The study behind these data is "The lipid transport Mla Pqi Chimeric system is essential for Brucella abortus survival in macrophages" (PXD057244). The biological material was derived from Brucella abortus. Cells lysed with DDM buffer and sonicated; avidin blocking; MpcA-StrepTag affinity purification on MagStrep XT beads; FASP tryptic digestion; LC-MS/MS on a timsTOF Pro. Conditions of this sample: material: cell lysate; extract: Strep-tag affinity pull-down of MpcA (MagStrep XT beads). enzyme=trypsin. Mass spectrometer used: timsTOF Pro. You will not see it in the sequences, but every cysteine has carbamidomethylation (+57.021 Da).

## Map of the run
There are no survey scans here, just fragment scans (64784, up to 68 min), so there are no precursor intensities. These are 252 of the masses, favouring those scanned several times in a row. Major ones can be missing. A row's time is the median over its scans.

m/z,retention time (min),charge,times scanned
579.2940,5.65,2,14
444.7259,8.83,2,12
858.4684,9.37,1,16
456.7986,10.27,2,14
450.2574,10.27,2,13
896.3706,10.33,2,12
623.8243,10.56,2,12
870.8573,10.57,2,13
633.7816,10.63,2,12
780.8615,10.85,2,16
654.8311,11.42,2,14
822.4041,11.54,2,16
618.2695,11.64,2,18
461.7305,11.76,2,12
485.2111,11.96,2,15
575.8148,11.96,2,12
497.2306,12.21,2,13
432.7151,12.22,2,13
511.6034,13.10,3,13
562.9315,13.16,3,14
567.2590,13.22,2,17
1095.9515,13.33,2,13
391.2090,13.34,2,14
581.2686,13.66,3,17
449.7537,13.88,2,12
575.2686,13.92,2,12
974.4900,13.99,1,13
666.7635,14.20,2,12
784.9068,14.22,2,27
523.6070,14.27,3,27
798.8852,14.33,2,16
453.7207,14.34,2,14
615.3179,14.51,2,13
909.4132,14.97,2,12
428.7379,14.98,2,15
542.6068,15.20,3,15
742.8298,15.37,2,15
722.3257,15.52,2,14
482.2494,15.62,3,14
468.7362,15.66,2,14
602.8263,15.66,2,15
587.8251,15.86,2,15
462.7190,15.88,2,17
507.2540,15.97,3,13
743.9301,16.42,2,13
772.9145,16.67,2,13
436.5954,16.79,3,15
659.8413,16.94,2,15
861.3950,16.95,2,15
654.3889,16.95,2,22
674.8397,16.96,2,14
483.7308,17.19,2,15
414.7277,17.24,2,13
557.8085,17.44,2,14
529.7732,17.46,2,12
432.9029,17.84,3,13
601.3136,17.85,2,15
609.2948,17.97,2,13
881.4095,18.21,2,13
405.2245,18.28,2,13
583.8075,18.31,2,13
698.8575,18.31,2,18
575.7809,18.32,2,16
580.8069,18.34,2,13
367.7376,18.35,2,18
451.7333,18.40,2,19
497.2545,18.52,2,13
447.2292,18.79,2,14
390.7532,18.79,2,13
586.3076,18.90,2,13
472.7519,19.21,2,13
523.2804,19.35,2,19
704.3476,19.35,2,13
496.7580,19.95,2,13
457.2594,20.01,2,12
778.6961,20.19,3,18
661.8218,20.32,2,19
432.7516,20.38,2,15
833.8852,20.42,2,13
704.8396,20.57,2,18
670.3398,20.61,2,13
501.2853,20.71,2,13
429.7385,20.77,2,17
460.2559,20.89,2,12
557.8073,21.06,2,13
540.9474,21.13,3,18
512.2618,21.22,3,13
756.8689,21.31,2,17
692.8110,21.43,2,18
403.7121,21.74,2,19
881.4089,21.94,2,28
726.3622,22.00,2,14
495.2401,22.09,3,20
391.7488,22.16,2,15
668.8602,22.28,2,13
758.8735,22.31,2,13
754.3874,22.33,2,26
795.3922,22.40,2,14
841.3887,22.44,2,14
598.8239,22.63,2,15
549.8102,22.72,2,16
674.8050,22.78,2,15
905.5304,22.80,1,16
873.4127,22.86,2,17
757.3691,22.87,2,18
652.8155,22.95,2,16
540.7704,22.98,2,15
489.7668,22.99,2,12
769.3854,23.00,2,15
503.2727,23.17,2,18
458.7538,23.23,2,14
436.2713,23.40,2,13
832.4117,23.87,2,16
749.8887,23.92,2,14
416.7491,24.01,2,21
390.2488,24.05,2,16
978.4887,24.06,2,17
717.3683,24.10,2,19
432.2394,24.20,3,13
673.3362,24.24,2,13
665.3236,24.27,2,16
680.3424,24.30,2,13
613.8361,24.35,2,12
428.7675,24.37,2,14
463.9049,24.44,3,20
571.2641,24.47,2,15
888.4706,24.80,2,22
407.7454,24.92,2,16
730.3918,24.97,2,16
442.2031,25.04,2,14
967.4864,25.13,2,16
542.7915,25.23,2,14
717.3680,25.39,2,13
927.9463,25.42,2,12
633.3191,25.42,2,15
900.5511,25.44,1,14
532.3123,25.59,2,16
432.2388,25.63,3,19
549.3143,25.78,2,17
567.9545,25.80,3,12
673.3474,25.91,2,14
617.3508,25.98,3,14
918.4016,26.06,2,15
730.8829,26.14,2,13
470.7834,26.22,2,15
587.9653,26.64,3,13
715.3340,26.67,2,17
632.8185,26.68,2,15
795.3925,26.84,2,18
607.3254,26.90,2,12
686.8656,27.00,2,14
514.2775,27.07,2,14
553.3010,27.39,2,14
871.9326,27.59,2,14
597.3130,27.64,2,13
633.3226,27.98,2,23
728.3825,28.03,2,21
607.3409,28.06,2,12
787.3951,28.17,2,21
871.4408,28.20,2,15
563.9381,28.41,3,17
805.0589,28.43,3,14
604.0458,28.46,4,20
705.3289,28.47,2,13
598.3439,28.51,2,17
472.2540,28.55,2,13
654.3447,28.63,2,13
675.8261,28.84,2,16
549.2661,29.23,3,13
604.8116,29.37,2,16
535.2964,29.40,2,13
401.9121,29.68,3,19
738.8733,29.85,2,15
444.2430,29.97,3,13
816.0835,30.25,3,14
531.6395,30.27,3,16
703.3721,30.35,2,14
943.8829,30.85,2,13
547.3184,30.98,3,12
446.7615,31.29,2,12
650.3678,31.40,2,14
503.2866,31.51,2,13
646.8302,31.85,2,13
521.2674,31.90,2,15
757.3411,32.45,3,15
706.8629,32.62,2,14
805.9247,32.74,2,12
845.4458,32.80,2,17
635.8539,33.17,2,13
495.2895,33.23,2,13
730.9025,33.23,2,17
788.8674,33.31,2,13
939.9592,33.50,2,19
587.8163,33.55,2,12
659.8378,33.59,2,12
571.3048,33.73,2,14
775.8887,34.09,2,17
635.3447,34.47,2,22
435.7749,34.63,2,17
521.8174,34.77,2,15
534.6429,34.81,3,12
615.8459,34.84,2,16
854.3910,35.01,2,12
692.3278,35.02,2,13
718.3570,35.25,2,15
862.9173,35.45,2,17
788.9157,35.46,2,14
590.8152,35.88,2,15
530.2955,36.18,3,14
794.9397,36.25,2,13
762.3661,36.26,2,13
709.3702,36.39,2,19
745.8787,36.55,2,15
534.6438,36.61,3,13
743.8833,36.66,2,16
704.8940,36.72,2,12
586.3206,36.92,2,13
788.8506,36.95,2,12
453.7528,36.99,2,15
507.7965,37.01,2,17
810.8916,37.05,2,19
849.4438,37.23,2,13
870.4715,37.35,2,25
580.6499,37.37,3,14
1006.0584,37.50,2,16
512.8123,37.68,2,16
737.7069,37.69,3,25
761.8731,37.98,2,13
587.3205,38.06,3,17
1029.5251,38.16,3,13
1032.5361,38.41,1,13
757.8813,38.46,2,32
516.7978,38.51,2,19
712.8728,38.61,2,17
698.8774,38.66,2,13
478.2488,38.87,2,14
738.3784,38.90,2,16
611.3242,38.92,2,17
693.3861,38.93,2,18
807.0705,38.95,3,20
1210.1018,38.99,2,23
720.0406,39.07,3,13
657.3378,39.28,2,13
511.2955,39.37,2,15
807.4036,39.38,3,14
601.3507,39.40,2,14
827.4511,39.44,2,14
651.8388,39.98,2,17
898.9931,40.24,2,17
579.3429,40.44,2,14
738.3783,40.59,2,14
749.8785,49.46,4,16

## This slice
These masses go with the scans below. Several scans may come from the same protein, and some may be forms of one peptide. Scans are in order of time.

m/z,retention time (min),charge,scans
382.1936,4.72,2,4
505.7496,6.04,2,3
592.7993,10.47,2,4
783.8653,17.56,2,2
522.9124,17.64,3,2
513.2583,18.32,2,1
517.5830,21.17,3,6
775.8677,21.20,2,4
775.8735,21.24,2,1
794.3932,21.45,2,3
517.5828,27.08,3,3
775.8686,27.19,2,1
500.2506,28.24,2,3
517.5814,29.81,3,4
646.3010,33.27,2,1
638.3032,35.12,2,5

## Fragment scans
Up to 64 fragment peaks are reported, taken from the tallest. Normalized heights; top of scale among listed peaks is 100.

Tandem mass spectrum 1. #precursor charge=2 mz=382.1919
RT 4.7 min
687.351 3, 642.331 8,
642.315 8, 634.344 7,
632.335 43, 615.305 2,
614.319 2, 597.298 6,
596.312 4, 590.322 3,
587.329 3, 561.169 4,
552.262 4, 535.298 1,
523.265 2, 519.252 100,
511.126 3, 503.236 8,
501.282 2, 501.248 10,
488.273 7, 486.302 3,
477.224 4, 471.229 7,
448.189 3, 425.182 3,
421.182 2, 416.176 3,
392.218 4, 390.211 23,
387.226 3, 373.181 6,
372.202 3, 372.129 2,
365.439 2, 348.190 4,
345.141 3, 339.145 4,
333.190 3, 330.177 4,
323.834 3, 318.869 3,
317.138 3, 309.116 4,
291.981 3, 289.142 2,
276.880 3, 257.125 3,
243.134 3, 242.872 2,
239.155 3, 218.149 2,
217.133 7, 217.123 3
Plausible peptides:
* MIEGSAR (0.99)
Source protein: Large ribosomal subunit protein uL11 (rplK, Q57CP4)
Annotated peaks: a(2) 217.133, internal-IE 243.134, y(3) 333.190, internal-EGSA 345.141, y(4)-H2O 372.202, precursor-H2O^2 373.181, y(4) 390.211, y(5)-H2O 501.248, y(5) 519.252, y(6)-H2O 614.319, y(6)-NH3 615.305, y(6) 632.335

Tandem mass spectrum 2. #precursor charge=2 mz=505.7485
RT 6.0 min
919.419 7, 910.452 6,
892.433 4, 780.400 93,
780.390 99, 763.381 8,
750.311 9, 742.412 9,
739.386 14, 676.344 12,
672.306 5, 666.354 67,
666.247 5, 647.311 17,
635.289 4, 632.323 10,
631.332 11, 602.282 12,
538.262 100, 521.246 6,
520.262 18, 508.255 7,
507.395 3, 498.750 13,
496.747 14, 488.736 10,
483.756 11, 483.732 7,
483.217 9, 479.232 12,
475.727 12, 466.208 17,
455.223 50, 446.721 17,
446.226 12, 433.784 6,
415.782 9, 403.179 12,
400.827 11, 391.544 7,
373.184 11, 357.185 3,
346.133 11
Plausible peptides:
* TENKFESR (0.98)
Source protein: SAM dependent methyltransferase, hypothetical (BruAb1_0147, Q57FM5)
Annotated peaks: y(3)-H2O 373.184, y(7)-H2O^2 446.226, y(7)^2 455.223, precursor-H2O^2 496.747, y(4)-H2O 520.262, y(4) 538.262, b(5)-H2O 602.282, y(5) 666.354, y(6)-NH3 763.381, y(6) 780.400, y(7)-NH3 892.433

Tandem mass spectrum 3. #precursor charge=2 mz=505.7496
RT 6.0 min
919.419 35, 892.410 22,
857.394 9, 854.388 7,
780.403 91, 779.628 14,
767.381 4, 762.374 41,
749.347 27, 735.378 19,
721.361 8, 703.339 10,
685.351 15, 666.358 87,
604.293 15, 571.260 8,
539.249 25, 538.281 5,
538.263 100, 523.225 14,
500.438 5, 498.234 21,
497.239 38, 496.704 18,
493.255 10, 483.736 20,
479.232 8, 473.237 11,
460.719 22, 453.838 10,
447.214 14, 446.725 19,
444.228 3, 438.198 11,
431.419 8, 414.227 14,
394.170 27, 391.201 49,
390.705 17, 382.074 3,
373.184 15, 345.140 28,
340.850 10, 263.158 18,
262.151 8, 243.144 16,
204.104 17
Same precursor as scan 2 and at about the same time. The peaks in common include that scan's y(4), y(5) and y(6).
Plausible peptides:
* TENKFESR (0.99)
Source protein: SAM dependent methyltransferase, hypothetical (BruAb1_0147, Q57FM5)
Annotated peaks: internal-NK 243.144, y(2) 262.151, b(3) 345.140, y(3)-H2O 373.184, y(6)^2 390.705, b(4) 473.237, precursor-NH3^2 497.239, y(4) 538.263, y(5) 666.358, b(6) 749.347, y(6) 780.403, y(7)-NH3 892.410

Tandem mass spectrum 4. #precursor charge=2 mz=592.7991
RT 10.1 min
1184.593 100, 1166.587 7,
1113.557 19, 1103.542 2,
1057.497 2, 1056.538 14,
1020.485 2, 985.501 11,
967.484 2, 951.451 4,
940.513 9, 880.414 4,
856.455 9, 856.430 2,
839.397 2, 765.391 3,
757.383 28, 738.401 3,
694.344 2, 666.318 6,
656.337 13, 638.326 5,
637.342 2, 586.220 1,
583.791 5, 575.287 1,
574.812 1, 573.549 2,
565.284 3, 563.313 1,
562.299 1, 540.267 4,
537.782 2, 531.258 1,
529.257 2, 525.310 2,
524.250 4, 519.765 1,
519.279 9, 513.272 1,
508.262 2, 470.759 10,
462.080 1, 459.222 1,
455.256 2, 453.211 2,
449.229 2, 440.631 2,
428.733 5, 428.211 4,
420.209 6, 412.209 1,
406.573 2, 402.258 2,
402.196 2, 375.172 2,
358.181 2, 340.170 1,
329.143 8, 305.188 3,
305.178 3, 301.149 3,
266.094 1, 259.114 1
Plausible peptides:
* AGAEVTHVDASK (0.99)
Source protein: SAM dependent methyltransferase, hypothetical (BruAb1_0147, Q57FM5)
Annotated peaks: a(4) 301.149, y(3) 305.178, b(4) 329.143, y(4)-H2O 402.196, y(4) 420.209, b(5) 428.211, y(8)^2 428.733, internal-THVD 453.211, y(5) 519.279, y(10)-H2O^2 519.765, b(6) 529.257, precursor-H2O^2 583.791, y(6)-H2O 638.326, y(6) 656.337, b(7) 666.318, y(7) 757.383, b(8) 765.391, y(8) 856.455, b(9) 880.414, b(10) 951.451, y(9)-H2O 967.484, y(9) 985.501, b(11)-H2O 1020.485, y(10) 1056.538, y(11) 1113.557, precursor 1184.593

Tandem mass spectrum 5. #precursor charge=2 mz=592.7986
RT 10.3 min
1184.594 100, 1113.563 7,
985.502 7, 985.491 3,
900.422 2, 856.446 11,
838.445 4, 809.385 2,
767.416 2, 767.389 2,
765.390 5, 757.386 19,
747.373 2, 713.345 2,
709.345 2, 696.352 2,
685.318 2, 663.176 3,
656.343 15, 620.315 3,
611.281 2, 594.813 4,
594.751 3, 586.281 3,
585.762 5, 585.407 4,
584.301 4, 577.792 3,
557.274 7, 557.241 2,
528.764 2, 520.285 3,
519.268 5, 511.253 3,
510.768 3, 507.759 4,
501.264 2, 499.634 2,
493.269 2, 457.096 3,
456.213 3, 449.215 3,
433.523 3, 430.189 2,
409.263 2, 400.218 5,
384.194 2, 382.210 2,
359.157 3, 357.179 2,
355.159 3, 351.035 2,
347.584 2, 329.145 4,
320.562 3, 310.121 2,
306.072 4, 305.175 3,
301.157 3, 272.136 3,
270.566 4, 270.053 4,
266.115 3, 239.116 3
The same precursor as scan 4 and at about the same time. Shared peaks include scan 4's b(4), b(8), y(5), y(6), y(7), y(8), y(9) and y(11).
Plausible peptides:
* AGAEVTHVDASK (0.99)
Source protein: SAM dependent methyltransferase, hypothetical (BruAb1_0147, Q57FM5)
Annotated peaks: b(4) 329.145, y(5)-H2O 501.264, b(6)-H2O 511.253, y(5) 519.268, y(10)^2 528.764, y(11)^2 557.274, y(6) 656.343, b(8)-H2O 747.373, y(7) 757.386, b(8) 765.390, y(8)-H2O 838.445, y(8) 856.446, y(9) 985.491, y(11) 1113.563, precursor 1184.594

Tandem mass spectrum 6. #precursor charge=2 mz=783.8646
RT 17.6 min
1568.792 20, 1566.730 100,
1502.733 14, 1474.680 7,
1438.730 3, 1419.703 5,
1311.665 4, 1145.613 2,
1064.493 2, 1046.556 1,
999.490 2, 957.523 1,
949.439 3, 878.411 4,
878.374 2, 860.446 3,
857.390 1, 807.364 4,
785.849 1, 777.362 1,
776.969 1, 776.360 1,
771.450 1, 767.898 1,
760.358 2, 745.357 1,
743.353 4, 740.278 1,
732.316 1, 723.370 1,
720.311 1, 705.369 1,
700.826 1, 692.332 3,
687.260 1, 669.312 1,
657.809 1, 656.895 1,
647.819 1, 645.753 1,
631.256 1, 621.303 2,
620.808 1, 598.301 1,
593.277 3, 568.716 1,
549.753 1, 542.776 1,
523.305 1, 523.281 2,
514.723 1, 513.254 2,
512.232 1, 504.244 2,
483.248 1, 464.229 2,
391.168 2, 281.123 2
Plausible peptides:
* M[+15.9949]KDLNAADVEAAM[+15.9949]R (0.90)
Source protein: Large ribosomal subunit protein uL11 (rplK, Q57CP4)
Annotated peaks: b(3) 391.168, y(4) 464.229, b(4) 504.244, y(5) 593.277, y(6) 692.332, b(7)-NH3 743.353, b(7) 760.358, y(7) 807.364, b(8)-H2O 857.390, y(8) 878.411, y(9) 949.439, y(10)-CH4SO 999.490, y(13) 1419.703, precursor 1566.730

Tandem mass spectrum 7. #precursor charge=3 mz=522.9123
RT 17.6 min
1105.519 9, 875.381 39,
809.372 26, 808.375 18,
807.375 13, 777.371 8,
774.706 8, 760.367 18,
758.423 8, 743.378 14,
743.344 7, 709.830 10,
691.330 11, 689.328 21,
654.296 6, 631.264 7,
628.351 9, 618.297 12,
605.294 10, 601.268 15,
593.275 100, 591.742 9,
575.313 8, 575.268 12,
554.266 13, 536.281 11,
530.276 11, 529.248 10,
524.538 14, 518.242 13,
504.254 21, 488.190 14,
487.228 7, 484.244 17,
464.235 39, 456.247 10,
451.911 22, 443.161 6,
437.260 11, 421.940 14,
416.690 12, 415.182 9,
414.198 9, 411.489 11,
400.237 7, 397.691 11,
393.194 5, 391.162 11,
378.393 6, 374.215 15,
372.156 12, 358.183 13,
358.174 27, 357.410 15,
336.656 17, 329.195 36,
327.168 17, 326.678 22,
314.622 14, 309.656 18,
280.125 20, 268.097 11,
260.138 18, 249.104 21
Same neutral mass as scan 6, at another charge and at about the same time. The peaks in common include scan 6's b(3), b(4), b(7), y(4), y(5) and y(7).
Plausible peptides:
* M[+15.9949]KDLNAADVEAAM[+15.9949]R (0.99)
Source protein: Large ribosomal subunit protein uL11 (rplK, Q57CP4)
Annotated peaks: b(5)^2 309.656, b(3)-CH4SO 327.168, y(3)-CH4SO 329.195, b(6)-NH3^2 336.656, internal-NAAD 372.156, b(3) 391.162, y(3) 393.194, internal-DLNA 414.198, y(4) 464.235, b(4)-NH3 487.228, b(4) 504.254, y(5)-H2O 575.268, y(5) 593.275, b(5)-NH3 601.268, b(5) 618.297, b(6) 689.328, b(7)-NH3 743.344, y(7)-CH4SO 743.378, b(7) 760.367, y(7) 807.375, b(8) 875.381

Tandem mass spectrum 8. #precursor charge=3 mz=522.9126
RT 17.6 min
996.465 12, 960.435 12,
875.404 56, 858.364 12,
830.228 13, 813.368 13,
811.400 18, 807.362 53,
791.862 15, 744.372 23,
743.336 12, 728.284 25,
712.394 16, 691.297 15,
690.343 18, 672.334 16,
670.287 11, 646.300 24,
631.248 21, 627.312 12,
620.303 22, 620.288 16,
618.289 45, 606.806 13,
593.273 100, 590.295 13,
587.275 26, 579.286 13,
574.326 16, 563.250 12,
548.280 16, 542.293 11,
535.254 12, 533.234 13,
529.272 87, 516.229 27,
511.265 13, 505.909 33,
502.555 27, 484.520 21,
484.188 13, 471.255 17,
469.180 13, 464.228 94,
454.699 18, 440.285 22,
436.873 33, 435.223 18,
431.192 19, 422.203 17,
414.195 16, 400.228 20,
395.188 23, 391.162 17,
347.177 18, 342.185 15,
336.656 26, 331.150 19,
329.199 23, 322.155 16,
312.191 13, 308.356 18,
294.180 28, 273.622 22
The same precursor as scan 7 and at about the same time. Recurring here: scan 7's b(3), b(5), y(4), y(5) and y(7).
Plausible peptides:
* M[+15.9949]KDLNAADVEAAM[+15.9949]R (0.99)
Source protein: Large ribosomal subunit protein uL11 (rplK, Q57CP4)
Annotated peaks: y(2) 322.155, b(6)-NH3^2 336.656, b(3) 391.162, y(7)-H2O^2 395.188, y(4)-CH4SO 400.228, internal-DLNA 414.195, y(8)-NH3^2 431.192, y(4) 464.228, internal-KDLN 471.255, y(5)-CH4SO 529.272, a(5) 590.295, y(5) 593.273, b(5) 618.289, y(12)^2 646.300, b(7)-NH3 743.336, y(7) 807.362, b(8)-CH4SO 811.400, b(8)-NH3 858.364, b(8) 875.404

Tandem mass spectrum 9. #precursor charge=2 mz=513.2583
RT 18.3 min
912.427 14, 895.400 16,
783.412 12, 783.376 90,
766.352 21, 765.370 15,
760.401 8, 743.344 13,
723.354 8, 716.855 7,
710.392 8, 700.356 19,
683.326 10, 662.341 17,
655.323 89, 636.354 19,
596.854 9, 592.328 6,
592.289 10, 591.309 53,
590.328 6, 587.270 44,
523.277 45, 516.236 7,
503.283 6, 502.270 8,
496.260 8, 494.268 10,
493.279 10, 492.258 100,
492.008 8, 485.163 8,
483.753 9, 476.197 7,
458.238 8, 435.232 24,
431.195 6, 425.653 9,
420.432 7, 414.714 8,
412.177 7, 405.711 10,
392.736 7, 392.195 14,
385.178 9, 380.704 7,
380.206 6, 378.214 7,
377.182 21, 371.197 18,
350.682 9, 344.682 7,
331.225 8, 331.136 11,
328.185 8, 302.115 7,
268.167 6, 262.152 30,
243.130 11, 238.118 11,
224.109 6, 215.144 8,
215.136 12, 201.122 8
Plausible peptides:
* LEQYGPYR (0.99)
Source protein: SAM dependent methyltransferase, hypothetical (BruAb1_0147, Q57FM5)
Annotated peaks: a(2) 215.136, y(4)-NH3^2 238.118, b(2) 243.130, b(3) 371.197, y(6)^2 392.195, y(3) 435.232, y(4) 492.258, b(4)-H2O 516.236, y(5) 655.323, y(6)-NH3 766.352, y(6) 783.376, y(7)-NH3 895.400, y(7) 912.427

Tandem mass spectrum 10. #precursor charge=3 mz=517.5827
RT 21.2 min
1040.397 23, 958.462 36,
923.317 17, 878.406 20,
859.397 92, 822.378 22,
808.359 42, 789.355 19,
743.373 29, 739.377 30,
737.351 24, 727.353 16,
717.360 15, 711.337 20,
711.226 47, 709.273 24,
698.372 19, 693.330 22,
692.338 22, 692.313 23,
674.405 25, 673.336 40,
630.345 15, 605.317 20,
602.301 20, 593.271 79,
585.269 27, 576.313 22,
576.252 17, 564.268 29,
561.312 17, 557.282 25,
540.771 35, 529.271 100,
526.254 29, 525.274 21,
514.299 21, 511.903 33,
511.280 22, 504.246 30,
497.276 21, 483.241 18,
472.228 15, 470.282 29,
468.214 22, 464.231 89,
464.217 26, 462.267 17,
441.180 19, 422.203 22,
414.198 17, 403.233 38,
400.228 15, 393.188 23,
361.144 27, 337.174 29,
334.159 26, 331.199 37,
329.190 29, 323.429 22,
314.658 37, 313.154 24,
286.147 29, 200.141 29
Against scan 6, this peptide measures about 15.99 Da lighter. Shared peaks include scan 6's y(4), y(5), y(6) and y(8).
Plausible peptides:
* MKDLNAADVEAAM[+15.9949]R (0.90)
Source protein: Large ribosomal subunit protein uL11 (rplK, Q57CP4)
Annotated peaks: b(6)^2 337.174, y(3) 393.188, y(4)-CH4SO 400.228, internal-DLNA 414.198, y(4) 464.231, precursor-NH3^3 511.903, y(5)-CH4SO 529.271, y(5)-NH3 576.252, b(5)-NH3 585.269, y(5) 593.271, b(5) 602.301, b(6) 673.336, y(6) 692.338, b(7)-NH3 727.353, y(7)-CH4SO 743.373, y(7)-H2O 789.355, b(8) 859.397, y(8) 878.406, b(9) 958.462

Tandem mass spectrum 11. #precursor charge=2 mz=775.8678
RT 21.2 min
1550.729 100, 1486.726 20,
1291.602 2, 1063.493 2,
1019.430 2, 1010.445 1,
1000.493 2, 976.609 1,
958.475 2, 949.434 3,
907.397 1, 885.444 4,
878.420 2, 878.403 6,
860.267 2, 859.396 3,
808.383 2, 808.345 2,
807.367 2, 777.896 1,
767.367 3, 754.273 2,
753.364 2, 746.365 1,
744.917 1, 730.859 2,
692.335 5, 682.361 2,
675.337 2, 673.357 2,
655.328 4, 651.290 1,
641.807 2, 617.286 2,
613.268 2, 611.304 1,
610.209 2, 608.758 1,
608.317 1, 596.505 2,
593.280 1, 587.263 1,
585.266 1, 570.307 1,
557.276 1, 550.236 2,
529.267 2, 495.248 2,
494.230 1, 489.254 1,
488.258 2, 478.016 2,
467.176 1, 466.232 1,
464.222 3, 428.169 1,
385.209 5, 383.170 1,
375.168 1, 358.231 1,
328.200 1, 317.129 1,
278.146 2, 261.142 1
Same neutral mass as scan 10, at another charge and at about the same time. Shared peaks include scan 10's b(8), b(9), y(4), y(5), y(6) and y(8).
Plausible peptides:
* MKDLNAADVEAAM[+15.9949]R (0.99)
Source protein: Large ribosomal subunit protein uL11 (rplK, Q57CP4)
Annotated peaks: b(3) 375.168, y(4) 464.222, b(4) 488.258, b(5)-NH3 585.266, y(5) 593.280, b(6)-H2O 655.328, y(6) 692.335, precursor-NH3^2 767.367, y(7) 807.367, b(8) 859.396, y(8) 878.403, y(9)-CH4SO 885.444, y(9) 949.434, b(9) 958.475, y(10) 1063.493, y(12) 1291.602, precursor 1550.729

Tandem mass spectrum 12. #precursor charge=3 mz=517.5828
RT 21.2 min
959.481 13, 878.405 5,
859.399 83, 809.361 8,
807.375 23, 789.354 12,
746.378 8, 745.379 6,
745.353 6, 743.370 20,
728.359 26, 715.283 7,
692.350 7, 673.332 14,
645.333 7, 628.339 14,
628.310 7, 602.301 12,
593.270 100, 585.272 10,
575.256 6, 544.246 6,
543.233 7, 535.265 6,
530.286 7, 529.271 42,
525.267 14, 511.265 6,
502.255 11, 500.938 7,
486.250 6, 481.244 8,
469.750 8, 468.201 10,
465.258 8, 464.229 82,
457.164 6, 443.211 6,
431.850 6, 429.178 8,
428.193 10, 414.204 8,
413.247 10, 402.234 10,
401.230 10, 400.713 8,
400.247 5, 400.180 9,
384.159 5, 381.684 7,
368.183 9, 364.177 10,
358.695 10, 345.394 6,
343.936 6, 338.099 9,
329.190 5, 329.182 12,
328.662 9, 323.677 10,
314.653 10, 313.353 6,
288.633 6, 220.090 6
Same precursor as scan 10 and at about the same time. The peaks in common include scan 10's b(5), b(6), b(8), y(4), y(5), y(6) and y(8).
Plausible peptides:
* MKDLNAADVEAAM[+15.9949]R (0.90)
Source protein: Large ribosomal subunit protein uL11 (rplK, Q57CP4)
Annotated peaks: b(6)-NH3^2 328.662, b(7)-NH3^2 364.177, y(4) 464.229, y(5)-CH4SO 529.271, y(5)-H2O 575.256, b(5)-NH3 585.272, y(5) 593.270, b(5) 602.301, y(6)-CH4SO 628.339, b(6) 673.332, y(6) 692.350, y(7)-CH4SO 743.370, y(7)-H2O 789.354, y(7) 807.375, b(8) 859.399, y(8) 878.405

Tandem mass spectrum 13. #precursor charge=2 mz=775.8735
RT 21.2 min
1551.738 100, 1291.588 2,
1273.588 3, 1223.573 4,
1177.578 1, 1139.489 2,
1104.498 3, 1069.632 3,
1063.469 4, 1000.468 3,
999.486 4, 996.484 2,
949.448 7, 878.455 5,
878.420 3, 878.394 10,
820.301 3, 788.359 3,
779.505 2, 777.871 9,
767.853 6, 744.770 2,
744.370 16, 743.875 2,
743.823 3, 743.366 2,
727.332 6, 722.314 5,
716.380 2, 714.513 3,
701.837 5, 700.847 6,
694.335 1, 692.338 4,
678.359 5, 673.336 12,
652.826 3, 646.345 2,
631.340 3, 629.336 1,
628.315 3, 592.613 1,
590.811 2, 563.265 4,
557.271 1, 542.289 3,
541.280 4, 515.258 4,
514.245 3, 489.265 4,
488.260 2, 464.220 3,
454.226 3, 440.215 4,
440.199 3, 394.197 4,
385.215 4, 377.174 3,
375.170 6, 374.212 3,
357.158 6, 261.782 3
Same neutral mass as scan 12, in a different charge state and at about the same time. The peaks in common include scan 12's b(6), y(4), y(6) and y(8).
Plausible peptides:
* MKDLNAADVEAAM[+15.9949]R (0.99)
Source protein: Large ribosomal subunit protein uL11 (rplK, Q57CP4)
Annotated peaks: b(3)-H2O 357.158, b(3) 375.170, y(4) 464.220, b(4) 488.260, b(6) 673.336, y(6) 692.338, y(13)-NH3^2 701.837, b(7)-NH3 727.332, y(7)-CH4SO 743.366, b(7) 744.370, y(8) 878.394, y(9) 949.448, y(10)-CH4SO 999.486, y(10) 1063.469, y(12)-H2O 1273.588, y(12) 1291.588

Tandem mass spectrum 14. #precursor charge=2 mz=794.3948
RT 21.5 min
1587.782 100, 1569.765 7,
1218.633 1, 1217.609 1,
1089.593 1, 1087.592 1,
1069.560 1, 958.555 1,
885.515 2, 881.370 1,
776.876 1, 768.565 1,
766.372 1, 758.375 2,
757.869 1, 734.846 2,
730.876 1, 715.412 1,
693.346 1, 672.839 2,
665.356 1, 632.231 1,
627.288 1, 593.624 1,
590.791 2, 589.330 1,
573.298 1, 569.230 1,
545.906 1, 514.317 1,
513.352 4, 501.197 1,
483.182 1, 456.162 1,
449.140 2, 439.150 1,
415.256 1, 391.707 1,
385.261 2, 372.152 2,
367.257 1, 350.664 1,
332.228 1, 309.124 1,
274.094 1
Plausible peptides:
* ENQEMAGLSDKPIR (0.90)
Source protein: SAM dependent methyltransferase, hypothetical (BruAb1_0147, Q57FM5)
Annotated peaks: b(3) 372.152, y(3) 385.261, b(4)-H2O 483.182, b(4) 501.197, y(4) 513.352, b(5) 632.231, y(6) 715.412, y(8) 885.515, y(10) 1087.592, precursor 1587.782

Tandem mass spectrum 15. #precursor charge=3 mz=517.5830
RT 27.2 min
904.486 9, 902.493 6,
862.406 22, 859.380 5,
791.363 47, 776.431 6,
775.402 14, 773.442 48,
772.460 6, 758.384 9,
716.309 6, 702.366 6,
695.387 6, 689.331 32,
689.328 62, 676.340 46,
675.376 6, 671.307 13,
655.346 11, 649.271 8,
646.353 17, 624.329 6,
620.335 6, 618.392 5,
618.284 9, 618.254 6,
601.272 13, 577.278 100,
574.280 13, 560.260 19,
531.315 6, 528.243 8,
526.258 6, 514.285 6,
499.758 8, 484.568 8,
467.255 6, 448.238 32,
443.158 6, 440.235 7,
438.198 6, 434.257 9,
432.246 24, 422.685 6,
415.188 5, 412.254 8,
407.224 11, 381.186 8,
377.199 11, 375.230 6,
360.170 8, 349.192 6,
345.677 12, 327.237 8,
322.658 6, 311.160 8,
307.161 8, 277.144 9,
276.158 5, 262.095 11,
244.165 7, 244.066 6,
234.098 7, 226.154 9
Relative to scan 6, the neutral mass is about 15.99 Da lighter. Moved by the same mass: that scan's y(4) to 448.238, y(5) to 577.278, y(6) to 676.340, y(7) to 791.363, y(8) to 862.406.
Plausible peptides:
* M[+15.9949]KDLNAADVEAAMR (0.99)
Source protein: Large ribosomal subunit protein uL11 (rplK, Q57CP4)
Annotated peaks: y(3)-NH3 360.170, y(3) 377.199, b(8)^2 438.198, y(4) 448.238, y(5)-NH3 560.260, y(5) 577.278, b(5)-NH3 601.272, b(5) 618.284, b(6)-H2O 671.307, y(6) 676.340, b(6) 689.328, y(7) 791.363, y(8) 862.406

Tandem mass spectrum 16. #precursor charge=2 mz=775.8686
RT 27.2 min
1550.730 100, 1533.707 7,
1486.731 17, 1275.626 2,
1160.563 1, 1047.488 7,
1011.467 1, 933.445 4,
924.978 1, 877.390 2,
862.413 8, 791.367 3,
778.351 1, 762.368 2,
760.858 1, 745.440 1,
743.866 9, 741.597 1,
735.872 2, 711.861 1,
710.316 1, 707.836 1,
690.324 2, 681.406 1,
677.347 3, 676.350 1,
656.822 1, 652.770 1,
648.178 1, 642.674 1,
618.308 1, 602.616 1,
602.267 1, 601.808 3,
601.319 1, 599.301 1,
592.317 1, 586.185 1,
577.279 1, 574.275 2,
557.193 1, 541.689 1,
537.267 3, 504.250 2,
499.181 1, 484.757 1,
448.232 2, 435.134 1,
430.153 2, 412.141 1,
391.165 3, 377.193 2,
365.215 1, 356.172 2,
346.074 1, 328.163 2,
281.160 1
Same neutral mass as scan 15, in a different charge state and at about the same time. Recurring here: that scan's y(3), y(4), y(5), y(6), y(7) and y(8).
Plausible peptides:
* M[+15.9949]KDLNAADVEAAMR (0.99)
Source protein: Large ribosomal subunit protein uL11 (rplK, Q57CP4)
Annotated peaks: y(3) 377.193, b(3) 391.165, y(4) 448.232, b(4) 504.250, y(5) 577.279, y(6) 676.350, precursor-CH4SO^2 743.866, y(7) 791.367, y(8) 862.413, y(9) 933.445, y(10) 1047.488, y(11) 1160.563, precursor 1550.730

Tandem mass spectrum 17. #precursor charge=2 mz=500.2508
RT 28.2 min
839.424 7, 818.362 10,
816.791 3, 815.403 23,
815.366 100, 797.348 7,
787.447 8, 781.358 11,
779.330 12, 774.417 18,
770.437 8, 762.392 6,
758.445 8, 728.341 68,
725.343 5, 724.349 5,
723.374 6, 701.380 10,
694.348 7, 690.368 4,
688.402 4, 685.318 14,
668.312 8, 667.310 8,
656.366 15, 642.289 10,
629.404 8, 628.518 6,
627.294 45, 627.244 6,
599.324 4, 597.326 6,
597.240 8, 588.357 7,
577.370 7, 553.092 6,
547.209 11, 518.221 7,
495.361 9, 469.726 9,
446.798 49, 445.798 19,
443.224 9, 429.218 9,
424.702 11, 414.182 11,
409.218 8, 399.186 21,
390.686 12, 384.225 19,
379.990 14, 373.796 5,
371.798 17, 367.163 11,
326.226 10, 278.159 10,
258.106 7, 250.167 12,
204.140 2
Plausible peptides:
* ALSTSMFSR (0.98)
Source protein: SAM dependent methyltransferase, hypothetical (BruAb1_0147, Q57FM5)
Annotated peaks: y(7)-H2O^2 399.186, y(3) 409.218, y(5) 627.294, y(6) 728.341, y(7)-H2O 797.348, y(7) 815.366

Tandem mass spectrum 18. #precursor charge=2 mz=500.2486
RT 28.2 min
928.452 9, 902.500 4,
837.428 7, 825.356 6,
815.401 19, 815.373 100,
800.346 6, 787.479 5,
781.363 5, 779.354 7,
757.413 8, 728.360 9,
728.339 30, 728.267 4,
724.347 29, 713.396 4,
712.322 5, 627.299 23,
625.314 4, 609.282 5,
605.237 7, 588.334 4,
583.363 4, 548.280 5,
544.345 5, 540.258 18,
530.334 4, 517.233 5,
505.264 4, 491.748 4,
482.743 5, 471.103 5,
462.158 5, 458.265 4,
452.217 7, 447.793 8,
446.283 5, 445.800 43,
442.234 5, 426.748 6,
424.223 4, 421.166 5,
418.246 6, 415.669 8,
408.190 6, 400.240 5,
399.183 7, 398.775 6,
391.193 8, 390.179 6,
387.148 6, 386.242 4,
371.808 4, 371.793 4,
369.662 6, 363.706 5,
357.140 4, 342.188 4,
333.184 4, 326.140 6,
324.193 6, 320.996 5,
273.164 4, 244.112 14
Same precursor as scan 17 and at about the same time. Shared peaks include scan 17's y(5), y(6) and y(7).
Plausible peptides:
* ALSTSMFSR (0.99)
Source protein: SAM dependent methyltransferase, hypothetical (BruAb1_0147, Q57FM5)
Annotated peaks: y(7)-H2O^2 399.183, y(7)^2 408.190, b(5)-H2O 442.234, y(4) 540.258, y(5)-H2O 609.282, y(5) 627.299, y(6) 728.339, y(7) 815.373, y(8) 928.452

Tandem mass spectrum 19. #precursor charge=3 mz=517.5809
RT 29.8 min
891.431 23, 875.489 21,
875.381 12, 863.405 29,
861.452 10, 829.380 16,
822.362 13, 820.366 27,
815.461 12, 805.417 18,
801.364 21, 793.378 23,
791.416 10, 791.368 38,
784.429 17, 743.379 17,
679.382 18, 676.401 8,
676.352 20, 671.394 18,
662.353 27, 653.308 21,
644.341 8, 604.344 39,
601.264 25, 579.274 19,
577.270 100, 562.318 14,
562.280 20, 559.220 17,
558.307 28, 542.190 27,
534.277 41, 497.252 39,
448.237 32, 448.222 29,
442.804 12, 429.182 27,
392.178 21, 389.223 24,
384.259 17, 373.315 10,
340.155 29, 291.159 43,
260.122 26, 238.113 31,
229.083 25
Same neutral mass as scan 16, at another charge, but 3 min later. Recurring here: that scan's y(4), y(5), y(6) and y(7).
Plausible peptides:
* M[+15.9949]KDLNAADVEAAMR (0.90)
Source protein: Large ribosomal subunit protein uL11 (rplK, Q57CP4)
Annotated peaks: y(4) 448.237, y(5) 577.270, b(5)-NH3 601.264, y(6) 676.352, y(7) 791.368, b(8) 875.381

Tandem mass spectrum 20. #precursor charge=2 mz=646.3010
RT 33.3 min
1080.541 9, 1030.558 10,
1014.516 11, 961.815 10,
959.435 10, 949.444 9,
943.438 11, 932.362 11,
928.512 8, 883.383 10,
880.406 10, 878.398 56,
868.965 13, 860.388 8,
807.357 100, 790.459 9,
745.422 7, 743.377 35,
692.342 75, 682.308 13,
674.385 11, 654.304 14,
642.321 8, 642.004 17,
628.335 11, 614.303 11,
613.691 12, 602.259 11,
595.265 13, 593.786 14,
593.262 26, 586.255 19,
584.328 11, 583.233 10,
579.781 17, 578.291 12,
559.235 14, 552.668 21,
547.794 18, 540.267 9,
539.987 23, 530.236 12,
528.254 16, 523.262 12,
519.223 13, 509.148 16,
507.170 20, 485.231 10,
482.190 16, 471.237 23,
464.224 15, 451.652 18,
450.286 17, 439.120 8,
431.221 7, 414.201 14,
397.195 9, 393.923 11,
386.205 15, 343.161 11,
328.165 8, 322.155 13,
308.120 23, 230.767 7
Relative to scan 11, the neutral mass is about 259.13 Da lighter. Shared peaks include that scan's y(4), y(6), y(7), y(8) and y(9).
Plausible peptides:
* DLNAADVEAAM[+15.9949]R (0.99)
Source protein: Large ribosomal subunit protein uL11 (rplK, Q57CP4)
Annotated peaks: y(2) 322.155, b(3) 343.161, a(4) 386.205, b(4) 414.201, y(4) 464.224, b(5) 485.231, y(11)-H2O^2 579.781, b(6)-NH3 583.233, y(5) 593.262, precursor-CH4SO^2 614.303, y(6)-CH4SO 628.335, b(7)-NH3 682.308, y(6) 692.342, y(7) 807.357, y(8)-H2O 860.388, y(8) 878.398, y(9) 949.444

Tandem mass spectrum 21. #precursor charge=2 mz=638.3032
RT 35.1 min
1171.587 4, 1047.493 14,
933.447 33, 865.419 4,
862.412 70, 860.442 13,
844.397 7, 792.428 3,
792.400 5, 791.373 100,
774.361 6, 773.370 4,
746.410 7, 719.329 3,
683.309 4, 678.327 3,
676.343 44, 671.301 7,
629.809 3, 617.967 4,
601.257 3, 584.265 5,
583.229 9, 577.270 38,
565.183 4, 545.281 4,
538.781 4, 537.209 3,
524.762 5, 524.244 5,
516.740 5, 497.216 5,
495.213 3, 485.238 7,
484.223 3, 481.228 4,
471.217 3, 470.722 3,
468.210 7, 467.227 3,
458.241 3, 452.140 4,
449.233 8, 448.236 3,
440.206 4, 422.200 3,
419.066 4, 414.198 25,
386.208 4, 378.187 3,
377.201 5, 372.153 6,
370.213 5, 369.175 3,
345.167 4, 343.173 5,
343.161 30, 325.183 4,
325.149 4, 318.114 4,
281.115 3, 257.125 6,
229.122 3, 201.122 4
Against scan 20, this peptide measures about 16.00 Da lighter. Recurring here: that scan's b(3), b(4) and b(5). Shifted by that mass: that scan's y(4) to 448.236, y(5) to 577.270, y(6) to 676.343, y(7) to 791.373, y(8) to 862.412.
Plausible peptides:
* DLNAADVEAAMR (0.99)
Source protein: Large ribosomal subunit protein uL11 (rplK, Q57CP4)
Annotated peaks: a(2) 201.122, b(2) 229.122, internal-NAA 257.125, b(3)-H2O 325.149, b(3) 343.161, internal-NAAD 372.153, y(3) 377.201, b(4) 414.198, y(4) 448.236, y(9)^2 467.227, b(5)-NH3 468.210, b(5) 485.238, y(10)^2 524.244, y(5) 577.270, b(6)-NH3 583.229, y(6) 676.343, y(7)-H2O 773.370, y(7)-NH3 774.361, y(7) 791.373, y(8)-H2O 844.397, y(8) 862.412, y(9) 933.447, y(10) 1047.493

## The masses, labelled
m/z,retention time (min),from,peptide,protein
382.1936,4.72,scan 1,MIEGSAR,rplK
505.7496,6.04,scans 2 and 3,TENKFESR,"SAM dependent methyltransferase, hypothetical (Q57FM5)"
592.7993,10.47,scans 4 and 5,AGAEVTHVDASK,"SAM dependent methyltransferase, hypothetical (Q57FM5)"
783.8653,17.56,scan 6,M[+15.9949]KDLNAADVEAAM[+15.9949]R,rplK
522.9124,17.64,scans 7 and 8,M[+15.9949]KDLNAADVEAAM[+15.9949]R,rplK
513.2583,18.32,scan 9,LEQYGPYR,"SAM dependent methyltransferase, hypothetical (Q57FM5)"
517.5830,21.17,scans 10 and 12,MKDLNAADVEAAM[+15.9949]R,rplK
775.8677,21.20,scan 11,MKDLNAADVEAAM[+15.9949]R,rplK
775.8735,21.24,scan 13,MKDLNAADVEAAM[+15.9949]R,rplK
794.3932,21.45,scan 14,ENQEMAGLSDKPIR,"SAM dependent methyltransferase, hypothetical (Q57FM5)"
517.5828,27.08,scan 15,M[+15.9949]KDLNAADVEAAMR,rplK
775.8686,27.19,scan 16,M[+15.9949]KDLNAADVEAAMR,rplK
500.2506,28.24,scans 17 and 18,ALSTSMFSR,"SAM dependent methyltransferase, hypothetical (Q57FM5)"
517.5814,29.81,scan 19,M[+15.9949]KDLNAADVEAAMR,rplK
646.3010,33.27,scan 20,DLNAADVEAAM[+15.9949]R,rplK
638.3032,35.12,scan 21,DLNAADVEAAMR,rplK

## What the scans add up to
- Scans 1, 6, 7, 8, 10, 11, 12, 13, 15, 16, 19, 20 and 21: 3 peptides of Large ribosomal subunit protein uL11 (rplK, Q57CP4). These scans cover residues 114-134 of its 142 residues.
- Scans 2, 3, 4, 5, 9, 14, 17 and 18: 5 peptides of SAM dependent methyltransferase, hypothetical (BruAb1_0147, Q57FM5). These scans cover residues 30-37, 105-112, 226-237, 245-258 and 369-377 of its 381 residues.